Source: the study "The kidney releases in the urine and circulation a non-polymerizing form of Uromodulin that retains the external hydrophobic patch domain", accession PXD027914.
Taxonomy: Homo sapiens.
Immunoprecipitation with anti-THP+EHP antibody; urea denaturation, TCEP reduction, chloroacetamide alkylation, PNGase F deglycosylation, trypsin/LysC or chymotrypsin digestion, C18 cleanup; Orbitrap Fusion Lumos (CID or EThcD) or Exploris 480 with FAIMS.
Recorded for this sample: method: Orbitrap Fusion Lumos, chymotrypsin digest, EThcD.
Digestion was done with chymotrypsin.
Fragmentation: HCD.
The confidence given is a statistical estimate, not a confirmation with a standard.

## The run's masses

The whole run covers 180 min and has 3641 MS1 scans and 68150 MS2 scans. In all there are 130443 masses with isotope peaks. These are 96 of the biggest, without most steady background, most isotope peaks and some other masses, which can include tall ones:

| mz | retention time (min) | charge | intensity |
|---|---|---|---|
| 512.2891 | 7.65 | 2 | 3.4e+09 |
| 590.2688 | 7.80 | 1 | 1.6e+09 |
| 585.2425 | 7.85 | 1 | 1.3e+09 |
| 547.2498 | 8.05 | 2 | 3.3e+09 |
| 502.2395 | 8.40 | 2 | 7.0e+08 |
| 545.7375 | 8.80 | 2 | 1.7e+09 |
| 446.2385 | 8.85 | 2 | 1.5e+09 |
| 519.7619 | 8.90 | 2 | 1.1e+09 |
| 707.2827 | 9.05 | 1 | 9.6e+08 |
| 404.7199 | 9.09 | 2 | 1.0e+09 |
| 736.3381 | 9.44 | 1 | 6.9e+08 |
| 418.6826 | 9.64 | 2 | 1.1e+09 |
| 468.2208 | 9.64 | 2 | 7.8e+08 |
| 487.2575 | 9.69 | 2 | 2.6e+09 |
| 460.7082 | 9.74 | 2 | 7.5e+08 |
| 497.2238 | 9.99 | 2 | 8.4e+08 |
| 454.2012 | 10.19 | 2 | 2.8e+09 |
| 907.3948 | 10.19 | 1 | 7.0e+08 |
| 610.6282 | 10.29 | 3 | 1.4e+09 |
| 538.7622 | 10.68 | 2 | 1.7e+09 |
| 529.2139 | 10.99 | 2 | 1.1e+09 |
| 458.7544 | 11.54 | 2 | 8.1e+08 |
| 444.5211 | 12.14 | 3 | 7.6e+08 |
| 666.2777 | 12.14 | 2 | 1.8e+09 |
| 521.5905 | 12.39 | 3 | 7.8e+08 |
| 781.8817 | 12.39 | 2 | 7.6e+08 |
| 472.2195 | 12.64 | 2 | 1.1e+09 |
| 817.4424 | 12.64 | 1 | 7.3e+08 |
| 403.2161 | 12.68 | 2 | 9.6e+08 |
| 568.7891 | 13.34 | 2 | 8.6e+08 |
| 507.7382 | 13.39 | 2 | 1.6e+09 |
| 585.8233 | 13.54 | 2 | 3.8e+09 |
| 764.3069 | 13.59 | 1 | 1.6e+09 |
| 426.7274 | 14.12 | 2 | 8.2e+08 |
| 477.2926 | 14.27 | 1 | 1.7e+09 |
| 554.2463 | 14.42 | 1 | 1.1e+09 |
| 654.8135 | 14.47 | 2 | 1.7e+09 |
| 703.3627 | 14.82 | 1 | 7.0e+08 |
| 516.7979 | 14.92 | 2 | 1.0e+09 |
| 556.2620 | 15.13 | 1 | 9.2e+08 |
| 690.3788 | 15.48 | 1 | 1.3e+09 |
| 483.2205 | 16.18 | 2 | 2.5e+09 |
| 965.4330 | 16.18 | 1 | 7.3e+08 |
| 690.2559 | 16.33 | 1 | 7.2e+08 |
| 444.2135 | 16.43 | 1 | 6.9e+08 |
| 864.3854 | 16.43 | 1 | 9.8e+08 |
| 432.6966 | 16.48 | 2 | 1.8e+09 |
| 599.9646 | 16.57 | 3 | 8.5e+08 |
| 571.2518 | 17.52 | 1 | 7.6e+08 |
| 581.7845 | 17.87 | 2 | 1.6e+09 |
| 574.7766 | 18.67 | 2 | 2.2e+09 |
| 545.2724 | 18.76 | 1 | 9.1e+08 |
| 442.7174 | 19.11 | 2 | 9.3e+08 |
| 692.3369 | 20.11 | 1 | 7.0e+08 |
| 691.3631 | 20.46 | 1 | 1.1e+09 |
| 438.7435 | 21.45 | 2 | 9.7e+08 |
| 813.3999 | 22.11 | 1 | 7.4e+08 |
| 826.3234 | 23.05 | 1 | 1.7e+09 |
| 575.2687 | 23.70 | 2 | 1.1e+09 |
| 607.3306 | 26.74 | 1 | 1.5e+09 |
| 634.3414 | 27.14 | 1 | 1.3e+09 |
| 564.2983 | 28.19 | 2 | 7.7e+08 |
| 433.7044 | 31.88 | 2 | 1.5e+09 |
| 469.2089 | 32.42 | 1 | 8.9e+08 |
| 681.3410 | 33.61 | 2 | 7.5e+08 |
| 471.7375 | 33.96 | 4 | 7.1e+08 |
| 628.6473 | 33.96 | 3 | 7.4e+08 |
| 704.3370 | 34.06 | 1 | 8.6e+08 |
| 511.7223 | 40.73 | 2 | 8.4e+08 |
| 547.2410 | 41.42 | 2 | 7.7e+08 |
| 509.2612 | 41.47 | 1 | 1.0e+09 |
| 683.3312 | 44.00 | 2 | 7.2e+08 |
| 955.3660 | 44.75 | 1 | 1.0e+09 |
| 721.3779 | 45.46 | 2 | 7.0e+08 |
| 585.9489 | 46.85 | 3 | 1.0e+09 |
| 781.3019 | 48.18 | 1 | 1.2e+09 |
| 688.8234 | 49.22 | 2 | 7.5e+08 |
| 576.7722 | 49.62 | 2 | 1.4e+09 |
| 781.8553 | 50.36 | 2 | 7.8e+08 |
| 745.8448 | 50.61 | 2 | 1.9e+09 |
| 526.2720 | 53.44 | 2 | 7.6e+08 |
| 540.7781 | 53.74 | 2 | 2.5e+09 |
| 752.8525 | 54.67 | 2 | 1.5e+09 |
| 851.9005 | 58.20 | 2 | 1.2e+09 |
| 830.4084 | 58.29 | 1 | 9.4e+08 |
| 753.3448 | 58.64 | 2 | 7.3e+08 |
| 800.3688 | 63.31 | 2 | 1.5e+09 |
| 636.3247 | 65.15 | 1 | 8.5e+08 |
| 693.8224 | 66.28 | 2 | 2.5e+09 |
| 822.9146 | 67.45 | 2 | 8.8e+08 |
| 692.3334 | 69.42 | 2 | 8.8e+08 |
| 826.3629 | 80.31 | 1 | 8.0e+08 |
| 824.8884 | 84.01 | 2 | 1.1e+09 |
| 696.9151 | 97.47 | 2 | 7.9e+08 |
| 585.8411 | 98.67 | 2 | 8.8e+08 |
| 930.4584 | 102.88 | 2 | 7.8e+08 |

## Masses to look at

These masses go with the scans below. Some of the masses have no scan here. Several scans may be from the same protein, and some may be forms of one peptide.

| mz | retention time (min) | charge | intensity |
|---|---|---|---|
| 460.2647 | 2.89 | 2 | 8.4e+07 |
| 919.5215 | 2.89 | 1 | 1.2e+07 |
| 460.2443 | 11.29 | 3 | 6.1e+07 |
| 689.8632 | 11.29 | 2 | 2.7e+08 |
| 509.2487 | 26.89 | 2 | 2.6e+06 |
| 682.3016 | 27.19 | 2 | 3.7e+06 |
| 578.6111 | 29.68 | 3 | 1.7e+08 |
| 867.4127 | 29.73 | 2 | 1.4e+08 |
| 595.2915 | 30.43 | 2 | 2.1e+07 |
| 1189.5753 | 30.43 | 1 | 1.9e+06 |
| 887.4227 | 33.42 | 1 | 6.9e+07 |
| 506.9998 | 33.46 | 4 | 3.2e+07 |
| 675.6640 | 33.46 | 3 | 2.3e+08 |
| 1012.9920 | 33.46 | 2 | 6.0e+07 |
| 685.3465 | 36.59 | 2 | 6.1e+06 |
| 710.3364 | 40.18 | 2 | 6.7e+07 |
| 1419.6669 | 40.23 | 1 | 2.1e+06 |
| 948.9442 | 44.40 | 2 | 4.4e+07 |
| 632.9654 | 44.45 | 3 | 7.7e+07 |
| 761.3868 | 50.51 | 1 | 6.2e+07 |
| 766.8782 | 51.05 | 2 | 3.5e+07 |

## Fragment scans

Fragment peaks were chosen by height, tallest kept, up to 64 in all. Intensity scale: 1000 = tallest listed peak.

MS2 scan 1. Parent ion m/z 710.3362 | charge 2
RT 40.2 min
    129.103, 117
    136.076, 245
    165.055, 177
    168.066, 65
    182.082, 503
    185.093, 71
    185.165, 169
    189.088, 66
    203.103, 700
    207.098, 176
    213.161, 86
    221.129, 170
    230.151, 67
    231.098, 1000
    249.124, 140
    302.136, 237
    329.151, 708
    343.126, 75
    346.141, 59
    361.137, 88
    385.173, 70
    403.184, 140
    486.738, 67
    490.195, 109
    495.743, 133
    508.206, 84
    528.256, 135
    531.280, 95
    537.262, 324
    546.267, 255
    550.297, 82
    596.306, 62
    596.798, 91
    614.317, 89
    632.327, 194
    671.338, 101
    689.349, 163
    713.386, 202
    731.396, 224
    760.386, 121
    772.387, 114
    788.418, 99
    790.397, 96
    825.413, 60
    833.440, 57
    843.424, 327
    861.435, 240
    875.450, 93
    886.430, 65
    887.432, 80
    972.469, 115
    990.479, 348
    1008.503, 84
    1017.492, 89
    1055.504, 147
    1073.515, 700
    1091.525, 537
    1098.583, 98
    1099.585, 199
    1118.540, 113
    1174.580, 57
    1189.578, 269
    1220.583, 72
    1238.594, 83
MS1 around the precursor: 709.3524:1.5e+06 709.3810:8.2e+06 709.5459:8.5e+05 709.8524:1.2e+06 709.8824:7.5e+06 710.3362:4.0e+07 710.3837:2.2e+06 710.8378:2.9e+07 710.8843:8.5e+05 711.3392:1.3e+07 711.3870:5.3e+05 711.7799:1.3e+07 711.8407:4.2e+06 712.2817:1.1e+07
Peptide: TEATKTVGSDTFY (99%)
From: Kininogen-1 (KNG1, P01042)
Peak annotations:
b2 231.098
y2 329.151
a2 203.103
b11-18 1073.515
b11 1091.525
y1 182.082
b10 990.479
b11-18(2+) 537.262
y11 1189.578
b11(2+) 546.267
imm. Y 136.076
b3 302.136
b7 731.396
b7-18 713.386
b6 632.327
internal-TF-28 221.129
b4 403.184
internal-TF 249.124
b10(2+) 495.743
b10-18 972.469
y10 1118.540
b8 788.418
b5 531.280
b9 875.450
y9 1017.492
b6-18 614.317
internal-GSDT 361.137
b12 1238.594
b12-18 1220.583
b4-18 385.173
internal-TK 230.151
b10-18(2+) 486.738

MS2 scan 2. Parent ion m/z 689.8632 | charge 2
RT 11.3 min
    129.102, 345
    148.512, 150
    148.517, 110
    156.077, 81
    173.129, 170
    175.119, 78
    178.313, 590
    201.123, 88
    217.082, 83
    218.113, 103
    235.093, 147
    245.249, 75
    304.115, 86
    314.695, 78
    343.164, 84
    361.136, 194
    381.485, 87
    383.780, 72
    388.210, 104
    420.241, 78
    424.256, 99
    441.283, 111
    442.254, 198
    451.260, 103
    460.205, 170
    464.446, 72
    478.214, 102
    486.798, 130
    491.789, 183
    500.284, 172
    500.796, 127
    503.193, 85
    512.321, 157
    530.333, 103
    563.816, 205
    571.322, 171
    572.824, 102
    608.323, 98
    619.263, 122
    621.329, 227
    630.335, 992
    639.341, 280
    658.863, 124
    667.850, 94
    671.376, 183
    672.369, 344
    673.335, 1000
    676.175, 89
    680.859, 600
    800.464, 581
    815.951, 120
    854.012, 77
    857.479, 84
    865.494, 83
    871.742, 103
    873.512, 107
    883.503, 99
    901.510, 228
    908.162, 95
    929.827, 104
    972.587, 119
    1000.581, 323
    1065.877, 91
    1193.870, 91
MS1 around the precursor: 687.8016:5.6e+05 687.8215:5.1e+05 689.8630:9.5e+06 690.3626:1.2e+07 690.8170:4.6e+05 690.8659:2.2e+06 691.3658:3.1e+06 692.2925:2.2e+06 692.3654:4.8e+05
Peptide: RITEATKTVGSDT (99%)
From: Kininogen-1 (KNG1, P01042)
Peak annotations:
b12(2+) 630.335
parent-18(2+) 680.859
b7 800.464
b6 672.369
b9 1000.581
b8 901.510
b12-18(2+) 621.329
b11-18(2+) 563.816
b8-18(2+) 442.254
y4-18 361.136
b9-18(2+) 491.789
b4 500.284
b5 571.322
internal-TV-28 173.129
y5-18 460.205
y2 235.093
b9(2+) 500.796
a9 972.587
a8 873.512
b8(2+) 451.260
y5 478.214
b11(2+) 572.824
b8-18 883.503
internal-TV 201.123
y3-18 304.115
y2-18 217.082

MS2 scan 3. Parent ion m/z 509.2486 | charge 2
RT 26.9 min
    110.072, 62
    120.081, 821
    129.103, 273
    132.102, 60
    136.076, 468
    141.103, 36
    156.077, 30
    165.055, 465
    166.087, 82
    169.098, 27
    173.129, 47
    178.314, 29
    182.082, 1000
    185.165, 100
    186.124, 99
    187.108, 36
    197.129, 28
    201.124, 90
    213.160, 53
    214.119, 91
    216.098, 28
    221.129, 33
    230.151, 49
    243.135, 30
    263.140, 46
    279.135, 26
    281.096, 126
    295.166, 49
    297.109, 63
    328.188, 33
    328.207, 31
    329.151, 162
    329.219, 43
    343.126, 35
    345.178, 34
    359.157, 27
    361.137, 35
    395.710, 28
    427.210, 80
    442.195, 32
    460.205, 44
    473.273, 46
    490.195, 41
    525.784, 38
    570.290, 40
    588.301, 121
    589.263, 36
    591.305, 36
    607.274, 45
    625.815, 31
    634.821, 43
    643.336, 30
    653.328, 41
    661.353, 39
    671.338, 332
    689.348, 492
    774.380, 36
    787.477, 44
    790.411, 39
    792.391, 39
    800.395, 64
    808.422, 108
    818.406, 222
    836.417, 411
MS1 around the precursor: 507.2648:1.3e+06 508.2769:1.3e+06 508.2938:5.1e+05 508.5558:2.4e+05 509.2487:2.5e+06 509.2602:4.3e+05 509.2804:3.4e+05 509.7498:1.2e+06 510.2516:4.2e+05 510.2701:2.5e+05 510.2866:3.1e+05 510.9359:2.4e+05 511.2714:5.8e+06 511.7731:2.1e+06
Relative to scan 1, this peptide measures about 402.18 Da lighter. Shared peaks include that scan's y1 and y2. Shifted by that mass: scan 1's b6 to 230.151 (b2 here), b7 to 329.219 (b3 here), b9 to 473.273 (b5 here), b10 to 588.301 (b6 here), b11 to 689.348 (b7 here).
Peptide: KTVGSDTFY (99%)
From: Kininogen-1 (KNG1, P01042)
Peak annotations:
y1 182.082
imm. F 120.081
b7 689.348
imm. Y 136.076
b8 836.417
b7-18 671.338
b8-18 818.406
y2 329.151
b6 588.301
a8 808.422
internal-TV 201.124
b2 230.151
internal-TV-28 173.129
b5 473.273
b3 329.219
b6-18 570.290
a7 661.353
internal-GSDT 361.137
b7(2+) 345.178
internal-VGSD 359.157

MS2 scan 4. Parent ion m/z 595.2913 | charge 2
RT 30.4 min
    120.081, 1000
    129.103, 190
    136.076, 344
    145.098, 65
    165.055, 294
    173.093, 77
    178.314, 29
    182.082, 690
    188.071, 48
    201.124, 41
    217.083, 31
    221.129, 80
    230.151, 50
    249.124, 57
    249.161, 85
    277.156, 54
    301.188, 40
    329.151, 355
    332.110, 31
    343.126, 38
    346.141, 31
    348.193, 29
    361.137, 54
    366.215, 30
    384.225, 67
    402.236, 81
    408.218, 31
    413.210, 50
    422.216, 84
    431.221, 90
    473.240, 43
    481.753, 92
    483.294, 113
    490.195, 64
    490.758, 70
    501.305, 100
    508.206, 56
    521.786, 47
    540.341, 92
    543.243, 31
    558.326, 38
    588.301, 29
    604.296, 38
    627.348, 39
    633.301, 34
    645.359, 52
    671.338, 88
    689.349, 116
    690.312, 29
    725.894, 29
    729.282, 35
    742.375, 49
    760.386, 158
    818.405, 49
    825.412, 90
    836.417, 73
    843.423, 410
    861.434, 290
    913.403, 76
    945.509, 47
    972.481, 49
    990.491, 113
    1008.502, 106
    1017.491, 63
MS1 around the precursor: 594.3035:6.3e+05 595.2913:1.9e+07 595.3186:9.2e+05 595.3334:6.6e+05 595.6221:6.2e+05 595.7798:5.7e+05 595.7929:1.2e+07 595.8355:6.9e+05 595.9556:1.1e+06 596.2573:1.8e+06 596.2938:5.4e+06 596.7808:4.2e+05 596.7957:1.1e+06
Compared with scan 3, this peptide measures about 172.09 Da heavier. Shared peaks include that scan's y1 and y2. Moved by the same mass: scan 3's b2 to 402.236 (b4 here), b3 to 501.305 (b5 here), b5 to 645.359 (b7 here), b6 to 760.386 (b8 here), b7 to 861.434 (b9 here).
Peptide: ATKTVGSDTFY (99%)
From: Kininogen-1 (KNG1, P01042)
Peak annotations:
imm. F 120.081
y1 182.082
b9-18 843.423
y2 329.151
imm. Y 136.076
b9 861.434
b8 760.386
b5-18 483.294
b10-18 990.491
b10 1008.502
b5 501.305
b9(2+) 431.221
b9-18(2+) 422.216
b4 402.236
internal-TF-28 221.129
b2 173.093
b4-18 384.225
a2 145.098
y9 1017.491
internal-TF 249.124
internal-GSDT 361.137
b7 645.359
internal-TK 230.151
b8-18 742.375
internal-TV 201.124
b3 301.188
b7-18 627.348
b6 558.326
internal-DT 217.083

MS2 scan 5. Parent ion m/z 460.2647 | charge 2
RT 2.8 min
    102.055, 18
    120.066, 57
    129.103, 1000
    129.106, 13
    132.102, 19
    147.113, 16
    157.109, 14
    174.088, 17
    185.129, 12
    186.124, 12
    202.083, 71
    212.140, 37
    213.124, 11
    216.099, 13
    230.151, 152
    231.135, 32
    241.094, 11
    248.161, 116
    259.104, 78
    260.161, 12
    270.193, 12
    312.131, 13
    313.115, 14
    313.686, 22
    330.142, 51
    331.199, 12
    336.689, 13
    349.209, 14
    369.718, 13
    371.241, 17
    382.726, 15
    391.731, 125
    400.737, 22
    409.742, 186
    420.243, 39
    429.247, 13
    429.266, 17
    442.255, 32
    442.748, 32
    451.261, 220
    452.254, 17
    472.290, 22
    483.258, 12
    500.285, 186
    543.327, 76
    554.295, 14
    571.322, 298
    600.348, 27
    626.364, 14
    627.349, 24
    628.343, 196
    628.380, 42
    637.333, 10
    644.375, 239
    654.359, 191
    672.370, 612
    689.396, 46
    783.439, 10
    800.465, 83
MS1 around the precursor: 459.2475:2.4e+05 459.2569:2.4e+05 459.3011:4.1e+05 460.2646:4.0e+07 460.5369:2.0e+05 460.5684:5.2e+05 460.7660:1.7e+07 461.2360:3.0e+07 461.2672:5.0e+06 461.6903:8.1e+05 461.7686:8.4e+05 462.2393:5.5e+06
Relative to scan 2, the neutral mass is about 459.20 Da lighter. Shared peaks include that scan's b4, b5, b6 and b7. Moved by the same mass, divided by the ion's charge: that scan's b12(2+) to 400.737 (b7(2+) here).
Peptide: RITEATKT (99%)
From: Kininogen-1 (KNG1, P01042)
Peak annotations:
b6 672.370
b5 571.322
a6 644.375
parent-18(2+) 451.261
b6-18 654.359
b4 500.285
y2-18 230.151
b7-18(2+) 391.731
y2 248.161
b7 800.465
a5 543.327
y1 120.066
y4 420.243
y2-17 231.135
a4 472.290
b7(2+) 400.737
y1-18 102.055
b3 371.241
b5-17 554.295
y3 349.209
b6(2+) 336.689
y3-18 331.199
b4-17 483.258
b2 270.193
b7-17 783.439

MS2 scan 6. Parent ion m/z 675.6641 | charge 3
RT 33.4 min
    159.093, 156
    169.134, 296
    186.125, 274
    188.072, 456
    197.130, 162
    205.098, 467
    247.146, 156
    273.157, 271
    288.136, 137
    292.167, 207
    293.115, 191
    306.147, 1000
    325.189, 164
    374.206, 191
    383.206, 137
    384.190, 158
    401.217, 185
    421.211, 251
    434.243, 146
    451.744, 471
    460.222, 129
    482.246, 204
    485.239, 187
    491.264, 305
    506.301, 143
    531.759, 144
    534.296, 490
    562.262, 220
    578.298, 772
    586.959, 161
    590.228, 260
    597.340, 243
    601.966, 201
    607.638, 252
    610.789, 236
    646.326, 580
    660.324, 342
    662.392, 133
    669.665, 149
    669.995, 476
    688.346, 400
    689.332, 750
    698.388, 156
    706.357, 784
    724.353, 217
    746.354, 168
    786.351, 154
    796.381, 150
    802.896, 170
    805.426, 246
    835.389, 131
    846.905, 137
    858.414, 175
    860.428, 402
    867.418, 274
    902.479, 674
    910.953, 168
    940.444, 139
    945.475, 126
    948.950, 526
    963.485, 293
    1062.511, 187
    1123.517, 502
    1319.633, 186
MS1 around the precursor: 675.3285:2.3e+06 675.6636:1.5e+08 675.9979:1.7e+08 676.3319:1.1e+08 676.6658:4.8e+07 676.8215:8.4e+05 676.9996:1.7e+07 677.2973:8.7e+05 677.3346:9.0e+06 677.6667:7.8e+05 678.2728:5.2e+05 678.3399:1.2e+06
Peptide: KYEIKEGDC(cam)PVQSGKTW (99%)
From: Kininogen-1 (KNG1, P01042)
Peak annotations:
y2 306.147
y6 706.357
y5 578.298
y6-17 689.332
y8 902.479
y16(2+) 948.950
b9 1123.517
b4 534.296
parent-17(3+) 669.995
y8(2+) 451.744
y1 205.098
b15(2+) 860.428
y6-18 688.346
b11(2+) 660.324
y4 491.264
internal-PV-28 169.134
b8 963.485
internal-GK 186.125
y15(2+) 867.418
internal-SGK 273.157
b3 421.211
y7 805.426
internal-PVQSGK 597.340
b10(2+) 610.789
b9(2+) 562.262
b12(2+) 724.353
b2 292.167
b8(2+) 482.246
internal-SGKT 374.206
internal-YE 293.115
y9 1062.511
b11 1319.633
internal-QSGK 401.217
y15-18(2+) 858.414
y14(2+) 802.896
b16(2+) 910.953
y13(2+) 746.354
internal-PVQ 325.189
internal-PV 197.130
imm. W 159.093
b14(2+) 796.381
parent-18(3+) 669.665
y3 434.243
y9(2+) 531.759
a4 506.301
y16-17(2+) 940.444
y2-18 288.136
b5 662.392
b8-18 945.475

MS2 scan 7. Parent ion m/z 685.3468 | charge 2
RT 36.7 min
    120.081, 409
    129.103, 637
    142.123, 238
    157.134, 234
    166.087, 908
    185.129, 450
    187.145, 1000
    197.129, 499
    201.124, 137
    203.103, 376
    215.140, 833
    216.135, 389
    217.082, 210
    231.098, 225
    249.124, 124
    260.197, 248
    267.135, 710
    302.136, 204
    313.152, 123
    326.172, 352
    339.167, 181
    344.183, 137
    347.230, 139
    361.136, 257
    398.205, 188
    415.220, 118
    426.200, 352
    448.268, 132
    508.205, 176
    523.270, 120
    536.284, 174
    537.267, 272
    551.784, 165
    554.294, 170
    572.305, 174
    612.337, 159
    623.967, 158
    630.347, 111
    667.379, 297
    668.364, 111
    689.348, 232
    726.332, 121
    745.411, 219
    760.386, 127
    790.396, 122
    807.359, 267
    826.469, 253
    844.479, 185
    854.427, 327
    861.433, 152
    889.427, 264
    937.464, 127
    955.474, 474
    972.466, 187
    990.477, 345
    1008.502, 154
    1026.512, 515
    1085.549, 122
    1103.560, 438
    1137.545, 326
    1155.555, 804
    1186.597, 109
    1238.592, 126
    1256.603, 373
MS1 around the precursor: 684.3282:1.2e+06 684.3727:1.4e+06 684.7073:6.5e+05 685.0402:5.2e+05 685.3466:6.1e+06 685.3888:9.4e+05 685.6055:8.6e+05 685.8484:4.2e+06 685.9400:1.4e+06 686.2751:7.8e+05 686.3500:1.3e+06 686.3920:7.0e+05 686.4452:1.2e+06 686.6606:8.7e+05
Peptide: ITEATKTVGSDTF (99%)
From: Kininogen-1 (KNG1, P01042)
Peak annotations:
a2 187.145
y1 166.087
b2 215.140
y11 1155.555
y2 267.135
y10 1026.512
b2-18 197.129
y9 955.474
b11 1103.560
imm. F 120.081
internal-TE-28 203.103
y12 1256.603
b3-18 326.172
y8 854.427
y11-18 1137.545
internal-GSDT 361.136
b8-18 826.469
internal-TE 231.098
b7 745.411
internal-DT 217.082
internal-TEA 302.136
b8 844.479
y5-18 508.205
y10-18 1008.502
b3 344.183
internal-TV 201.124
y9-18 937.464
y12-18 1238.592
y2-18 249.124
b11-18 1085.549
y7 726.332
b4 415.220
b12-18 1186.597

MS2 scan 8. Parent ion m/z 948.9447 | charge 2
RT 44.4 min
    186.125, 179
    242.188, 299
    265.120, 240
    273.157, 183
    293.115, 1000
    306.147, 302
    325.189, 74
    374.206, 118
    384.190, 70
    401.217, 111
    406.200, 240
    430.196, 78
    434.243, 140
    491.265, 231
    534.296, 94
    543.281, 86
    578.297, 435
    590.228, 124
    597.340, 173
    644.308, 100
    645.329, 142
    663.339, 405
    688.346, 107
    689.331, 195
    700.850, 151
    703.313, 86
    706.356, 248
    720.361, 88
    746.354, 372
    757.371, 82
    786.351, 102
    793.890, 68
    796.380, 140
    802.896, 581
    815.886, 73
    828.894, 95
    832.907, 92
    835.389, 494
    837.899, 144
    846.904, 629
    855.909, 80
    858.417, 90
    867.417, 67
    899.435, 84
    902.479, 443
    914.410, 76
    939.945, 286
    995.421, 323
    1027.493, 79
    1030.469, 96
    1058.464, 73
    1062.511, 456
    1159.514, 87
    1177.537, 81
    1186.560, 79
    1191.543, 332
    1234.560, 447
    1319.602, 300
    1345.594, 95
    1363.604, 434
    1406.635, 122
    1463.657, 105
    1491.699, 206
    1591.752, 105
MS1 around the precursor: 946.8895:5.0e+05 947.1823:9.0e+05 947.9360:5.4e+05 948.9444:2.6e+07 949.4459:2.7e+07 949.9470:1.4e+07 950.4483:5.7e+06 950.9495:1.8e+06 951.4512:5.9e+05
Against scan 6, the neutral mass is about 128.10 Da lighter. Shared peaks include that scan's y4, y5, y6, y8, y9, y13(2+), y14(2+) and y15(2+). Shifted by that mass: scan 6's b3 to 293.115 (b2 here), b4 to 406.200 (b3 here), b5 to 534.296 (b4 here), b8 to 835.389 (b7 here), b9 to 995.421 (b8 here).
Peptide: YEIKEGDC(cam)PVQSGKTW (99%)
From: Kininogen-1 (KNG1, P01042)
Peak annotations:
b2 293.115
b15(2+) 846.904
y14(2+) 802.896
b7 835.389
y9 1062.511
y11 1234.560
y8 902.479
y5 578.297
y12 1363.604
b5 663.339
y13(2+) 746.354
b10 1191.543
b8 995.421
y2 306.147
b11 1319.602
internal-IK 242.188
parent-18(2+) 939.945
y6 706.356
b3 406.200
a2 265.120
y4 491.265
y13 1491.699
y6-17 689.331
internal-SGK 273.157
internal-GK 186.125
internal-PVQSGK 597.340
b15-18(2+) 837.899
b5-18 645.329
y3 434.243
b14(2+) 796.380
b12 1406.635
internal-SGKT 374.206
internal-QSGK 401.217
y6-18 688.346
b14 1591.752
b13 1463.657
y12-18 1345.594
b4 534.296
y15-18(2+) 858.417
b6 720.361
y10 1177.537
internal-KEGD 430.196
internal-PVQ 325.189
y14-18(2+) 793.890
y15(2+) 867.417

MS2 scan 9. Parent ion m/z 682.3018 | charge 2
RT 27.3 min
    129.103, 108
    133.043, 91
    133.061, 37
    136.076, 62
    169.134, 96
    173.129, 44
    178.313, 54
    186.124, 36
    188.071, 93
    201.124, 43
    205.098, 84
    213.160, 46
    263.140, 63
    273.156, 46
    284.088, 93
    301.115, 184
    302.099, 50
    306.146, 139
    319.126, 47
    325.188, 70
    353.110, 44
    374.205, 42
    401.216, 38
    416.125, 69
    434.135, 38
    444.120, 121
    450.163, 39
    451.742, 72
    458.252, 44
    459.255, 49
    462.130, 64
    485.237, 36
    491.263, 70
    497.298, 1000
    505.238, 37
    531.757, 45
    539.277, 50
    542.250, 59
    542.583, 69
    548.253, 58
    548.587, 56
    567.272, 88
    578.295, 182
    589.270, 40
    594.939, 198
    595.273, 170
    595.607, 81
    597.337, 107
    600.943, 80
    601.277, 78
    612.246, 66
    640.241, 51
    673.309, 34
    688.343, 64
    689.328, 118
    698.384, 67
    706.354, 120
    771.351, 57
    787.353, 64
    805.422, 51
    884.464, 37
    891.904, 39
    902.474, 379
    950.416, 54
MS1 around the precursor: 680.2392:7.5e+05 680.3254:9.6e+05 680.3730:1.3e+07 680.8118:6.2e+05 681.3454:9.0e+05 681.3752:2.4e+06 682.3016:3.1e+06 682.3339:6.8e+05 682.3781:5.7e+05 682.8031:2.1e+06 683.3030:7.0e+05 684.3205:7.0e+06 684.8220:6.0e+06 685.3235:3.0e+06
Against scan 8, this peptide measures about 533.29 Da lighter. The peaks in common include scan 8's y2, y4, y5, y6 and y8. Moved by the same mass: scan 8's b7 to 302.099 (b3 here), b8 to 462.130 (b4 here).
Peptide: EGDC(cam)PVQSGKTW (99%)
From: Kininogen-1 (KNG1, P01042)
Peak annotations:
y8 902.474
y5 578.295
y2 306.146
b4-18 444.120
y6 706.354
y6-17 689.328
internal-PVQSGK 597.337
b3-18 284.088
imm. C(cam) 133.043
y1 205.098
y8(2+) 451.742
internal-PVQ 325.188
y4 491.263
b4 462.130
y6-18 688.343
y7 805.422
b6-18 640.241
b3 302.099
internal-SGK 273.156
y9(2+) 531.757
internal-SGKT 374.205
y10(2+) 589.270
a4 434.135
internal-QSGK 401.216
y8-18 884.464

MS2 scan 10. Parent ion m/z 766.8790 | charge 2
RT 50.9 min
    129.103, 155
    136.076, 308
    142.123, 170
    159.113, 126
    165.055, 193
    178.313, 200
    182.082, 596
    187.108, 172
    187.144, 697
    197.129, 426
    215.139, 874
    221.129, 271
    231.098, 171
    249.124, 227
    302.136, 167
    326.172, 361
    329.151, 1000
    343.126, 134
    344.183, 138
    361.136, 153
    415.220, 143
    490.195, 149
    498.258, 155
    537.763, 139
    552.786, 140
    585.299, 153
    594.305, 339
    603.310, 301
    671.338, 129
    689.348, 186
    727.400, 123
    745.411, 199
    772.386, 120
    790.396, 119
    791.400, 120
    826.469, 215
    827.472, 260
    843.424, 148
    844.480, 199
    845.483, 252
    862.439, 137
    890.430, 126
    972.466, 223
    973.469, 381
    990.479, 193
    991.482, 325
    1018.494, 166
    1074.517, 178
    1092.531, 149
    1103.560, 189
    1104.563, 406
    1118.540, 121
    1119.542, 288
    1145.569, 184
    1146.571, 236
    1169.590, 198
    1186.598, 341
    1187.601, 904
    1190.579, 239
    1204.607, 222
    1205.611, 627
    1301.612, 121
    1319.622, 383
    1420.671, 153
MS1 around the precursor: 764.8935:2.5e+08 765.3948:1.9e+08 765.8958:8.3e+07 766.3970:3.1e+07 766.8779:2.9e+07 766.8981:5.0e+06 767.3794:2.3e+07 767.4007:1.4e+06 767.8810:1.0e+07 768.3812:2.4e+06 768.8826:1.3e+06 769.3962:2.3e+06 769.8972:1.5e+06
Compared with scan 1, the neutral mass is about 113.09 Da heavier. Recurring here: that scan's y1, y2 and y10. Shifted by that mass: that scan's b2 to 344.183 (b3 here), b3 to 415.220 (b4 here), b6 to 745.411 (b7 here), b7 to 844.480 (b8 here), b10 to 1103.560 (b11 here).
Peptide: ITEATKTVGSDTFY (99%)
From: Kininogen-1 (KNG1, P01042)
Peak annotations:
y2 329.151
b2 215.139
a2 187.144
y1 182.082
b2-18 197.129
b3-18 326.172
b12-18 1186.598
imm. Y 136.076
internal-TF-28 221.129
internal-TF 249.124
b12 1204.607
b8-18 826.469
b8 844.480
b7 745.411
b11 1103.560
internal-TE 231.098
internal-TEA 302.136
b5-18 498.258
internal-GSDT 361.136
b4 415.220
b3 344.183
b7-18 727.400
y10 1118.540

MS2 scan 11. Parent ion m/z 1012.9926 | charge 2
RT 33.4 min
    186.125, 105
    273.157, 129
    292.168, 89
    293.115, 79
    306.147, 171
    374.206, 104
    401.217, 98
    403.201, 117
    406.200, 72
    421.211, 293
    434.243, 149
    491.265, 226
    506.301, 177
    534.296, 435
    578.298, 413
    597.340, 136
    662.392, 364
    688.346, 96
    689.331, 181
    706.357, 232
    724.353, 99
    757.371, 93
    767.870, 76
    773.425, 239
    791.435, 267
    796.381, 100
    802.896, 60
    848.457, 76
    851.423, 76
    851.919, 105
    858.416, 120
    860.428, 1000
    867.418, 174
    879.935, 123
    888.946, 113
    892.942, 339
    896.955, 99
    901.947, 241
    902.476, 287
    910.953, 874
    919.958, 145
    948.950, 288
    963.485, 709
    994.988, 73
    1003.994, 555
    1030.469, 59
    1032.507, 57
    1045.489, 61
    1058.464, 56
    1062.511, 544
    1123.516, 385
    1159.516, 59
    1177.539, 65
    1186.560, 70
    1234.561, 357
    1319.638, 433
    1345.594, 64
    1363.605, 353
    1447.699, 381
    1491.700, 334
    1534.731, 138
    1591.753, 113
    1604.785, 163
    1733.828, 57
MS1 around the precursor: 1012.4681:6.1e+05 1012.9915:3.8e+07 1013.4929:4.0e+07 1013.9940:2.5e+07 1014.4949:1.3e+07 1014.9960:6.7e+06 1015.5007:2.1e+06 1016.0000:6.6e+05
The same neutral mass as scan 6, at another charge and at about the same time. The peaks in common include scan 6's y4, y5, y6, y8, y9, y14(2+), y15(2+) and y16(2+).
Peptide: KYEIKEGDC(cam)PVQSGKTW (99%)
From: Kininogen-1 (KNG1, P01042)
Peak annotations:
b15(2+) 860.428
b16(2+) 910.953
b8 963.485
parent-18(2+) 1003.994
y9 1062.511
b4 534.296
b11 1319.638
y5 578.298
b9 1123.516
b12 1447.699
b5 662.392
y11 1234.561
y12 1363.605
y13 1491.700
b3 421.211
y16(2+) 948.950
y8 902.476
b6 791.435
b16-18(2+) 901.947
b6-18 773.425
y6 706.357
y4 491.265
y6-17 689.331
a4 506.301
y15(2+) 867.418
y2 306.147
y14 1604.785
y3 434.243
b13 1534.731
internal-PVQSGK 597.340
internal-SGK 273.157
y15-18(2+) 858.416
b3-18 403.201
b14 1591.753
internal-GK 186.125
b15-17(2+) 851.919
internal-SGKT 374.206
b14(2+) 796.381
b12(2+) 724.353
internal-QSGK 401.217
y6-18 688.346
b2 292.168
internal-YE 293.115
b7 848.457
b13(2+) 767.870
b15-18(2+) 851.423
internal-YEI 406.200
y10 1177.539
y12-18 1345.594
y9-17 1045.489
y14(2+) 802.896
y15 1733.828

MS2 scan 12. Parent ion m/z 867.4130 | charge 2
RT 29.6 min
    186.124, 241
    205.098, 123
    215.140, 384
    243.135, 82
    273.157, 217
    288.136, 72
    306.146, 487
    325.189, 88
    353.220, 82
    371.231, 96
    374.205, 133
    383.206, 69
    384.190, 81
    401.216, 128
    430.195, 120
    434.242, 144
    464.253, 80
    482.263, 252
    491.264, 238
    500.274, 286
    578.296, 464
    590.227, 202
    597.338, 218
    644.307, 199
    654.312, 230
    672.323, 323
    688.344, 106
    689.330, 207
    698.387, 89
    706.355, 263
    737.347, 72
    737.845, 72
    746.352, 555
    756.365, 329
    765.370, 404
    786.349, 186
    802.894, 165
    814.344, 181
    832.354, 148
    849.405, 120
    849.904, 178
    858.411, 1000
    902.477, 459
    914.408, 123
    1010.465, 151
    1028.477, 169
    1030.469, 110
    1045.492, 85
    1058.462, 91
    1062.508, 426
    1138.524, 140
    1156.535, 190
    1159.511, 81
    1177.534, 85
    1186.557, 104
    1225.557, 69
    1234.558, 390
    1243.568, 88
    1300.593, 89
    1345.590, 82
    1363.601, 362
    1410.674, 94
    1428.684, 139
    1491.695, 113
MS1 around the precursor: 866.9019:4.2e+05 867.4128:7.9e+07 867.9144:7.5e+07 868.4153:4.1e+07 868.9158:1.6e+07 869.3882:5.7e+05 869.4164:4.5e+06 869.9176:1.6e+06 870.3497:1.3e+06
Against scan 8, the neutral mass is about 163.06 Da lighter. Shared peaks include scan 8's y8, y9, y10, y11, y12, y13, y13(2+) and y14(2+). Shifted by that mass: that scan's b3 to 243.135 (b2 here), b4 to 371.231 (b3 here), b5 to 500.274 (b4 here), b7 to 672.323 (b6 here), b8 to 832.354 (b7 here).
Peptide: EIKEGDC(cam)PVQSGKTW (99%)
From: Kininogen-1 (KNG1, P01042)
Peak annotations:
parent-18(2+) 858.411
y13(2+) 746.352
y2 306.146
y5 578.296
y8 902.477
y9 1062.508
b14(2+) 765.370
y11 1234.558
a2 215.140
y12 1363.601
b14-18(2+) 756.365
b6 672.323
b4 500.274
y6 706.355
b4-18 482.263
internal-GK 186.124
y4 491.264
b6-18 654.312
internal-PVQSGK 597.338
internal-SGK 273.157
y6-17 689.330
b10 1156.535
b7-18 814.344
b9 1028.477
y14(2+) 802.894
b9-18 1010.465
b7 832.354
y3 434.242
b10-18 1138.524
b13 1428.684
internal-SGKT 374.205
internal-QSGK 401.216
y1 205.098
internal-KEGD 430.195
y13 1491.695
y6-18 688.344
b3 371.231
b13-18 1410.674
b12 1300.593
b11 1243.568
internal-PVQ 325.189
y10 1177.534
y12-18 1345.590
b3-18 353.220
b2 243.135
y13-17(2+) 737.845
y13-18(2+) 737.347
y2-18 288.136
b11-18 1225.557

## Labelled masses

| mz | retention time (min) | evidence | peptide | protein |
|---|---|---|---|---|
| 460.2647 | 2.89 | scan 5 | RITEATKT | KNG1 |
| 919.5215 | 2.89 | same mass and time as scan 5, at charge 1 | RITEATKT | KNG1 |
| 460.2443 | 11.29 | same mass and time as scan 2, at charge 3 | RITEATKTVGSDT | KNG1 |
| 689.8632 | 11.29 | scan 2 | RITEATKTVGSDT | KNG1 |
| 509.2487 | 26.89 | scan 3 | KTVGSDTFY | KNG1 |
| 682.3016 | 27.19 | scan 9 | EGDC(cam)PVQSGKTW | KNG1 |
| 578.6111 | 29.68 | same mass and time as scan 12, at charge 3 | EIKEGDC(cam)PVQSGKTW | KNG1 |
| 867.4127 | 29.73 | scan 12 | EIKEGDC(cam)PVQSGKTW | KNG1 |
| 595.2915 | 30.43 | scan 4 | ATKTVGSDTFY | KNG1 |
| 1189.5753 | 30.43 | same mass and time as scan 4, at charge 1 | ATKTVGSDTFY | KNG1 |
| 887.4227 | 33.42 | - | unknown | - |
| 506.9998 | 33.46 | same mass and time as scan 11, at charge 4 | KYEIKEGDC(cam)PVQSGKTW | KNG1 |
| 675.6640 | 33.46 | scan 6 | KYEIKEGDC(cam)PVQSGKTW | KNG1 |
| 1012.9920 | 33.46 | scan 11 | KYEIKEGDC(cam)PVQSGKTW | KNG1 |
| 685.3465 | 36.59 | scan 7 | ITEATKTVGSDTF | KNG1 |
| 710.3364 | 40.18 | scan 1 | TEATKTVGSDTFY | KNG1 |
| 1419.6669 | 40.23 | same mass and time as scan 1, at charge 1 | TEATKTVGSDTFY | KNG1 |
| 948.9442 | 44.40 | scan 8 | YEIKEGDC(cam)PVQSGKTW | KNG1 |
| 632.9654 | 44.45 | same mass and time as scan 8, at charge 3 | YEIKEGDC(cam)PVQSGKTW | KNG1 |
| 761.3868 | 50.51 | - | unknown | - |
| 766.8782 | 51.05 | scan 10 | ITEATKTVGSDTFY | KNG1 |

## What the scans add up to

- Scans 1, 2, 3, 4, 5, 6, 7, 8, 9, 10, 11 and 12: 11 peptides of Kininogen-1 (KNG1, P01042). These scans cover residues 58-72 and 75-91 of its 644 residues.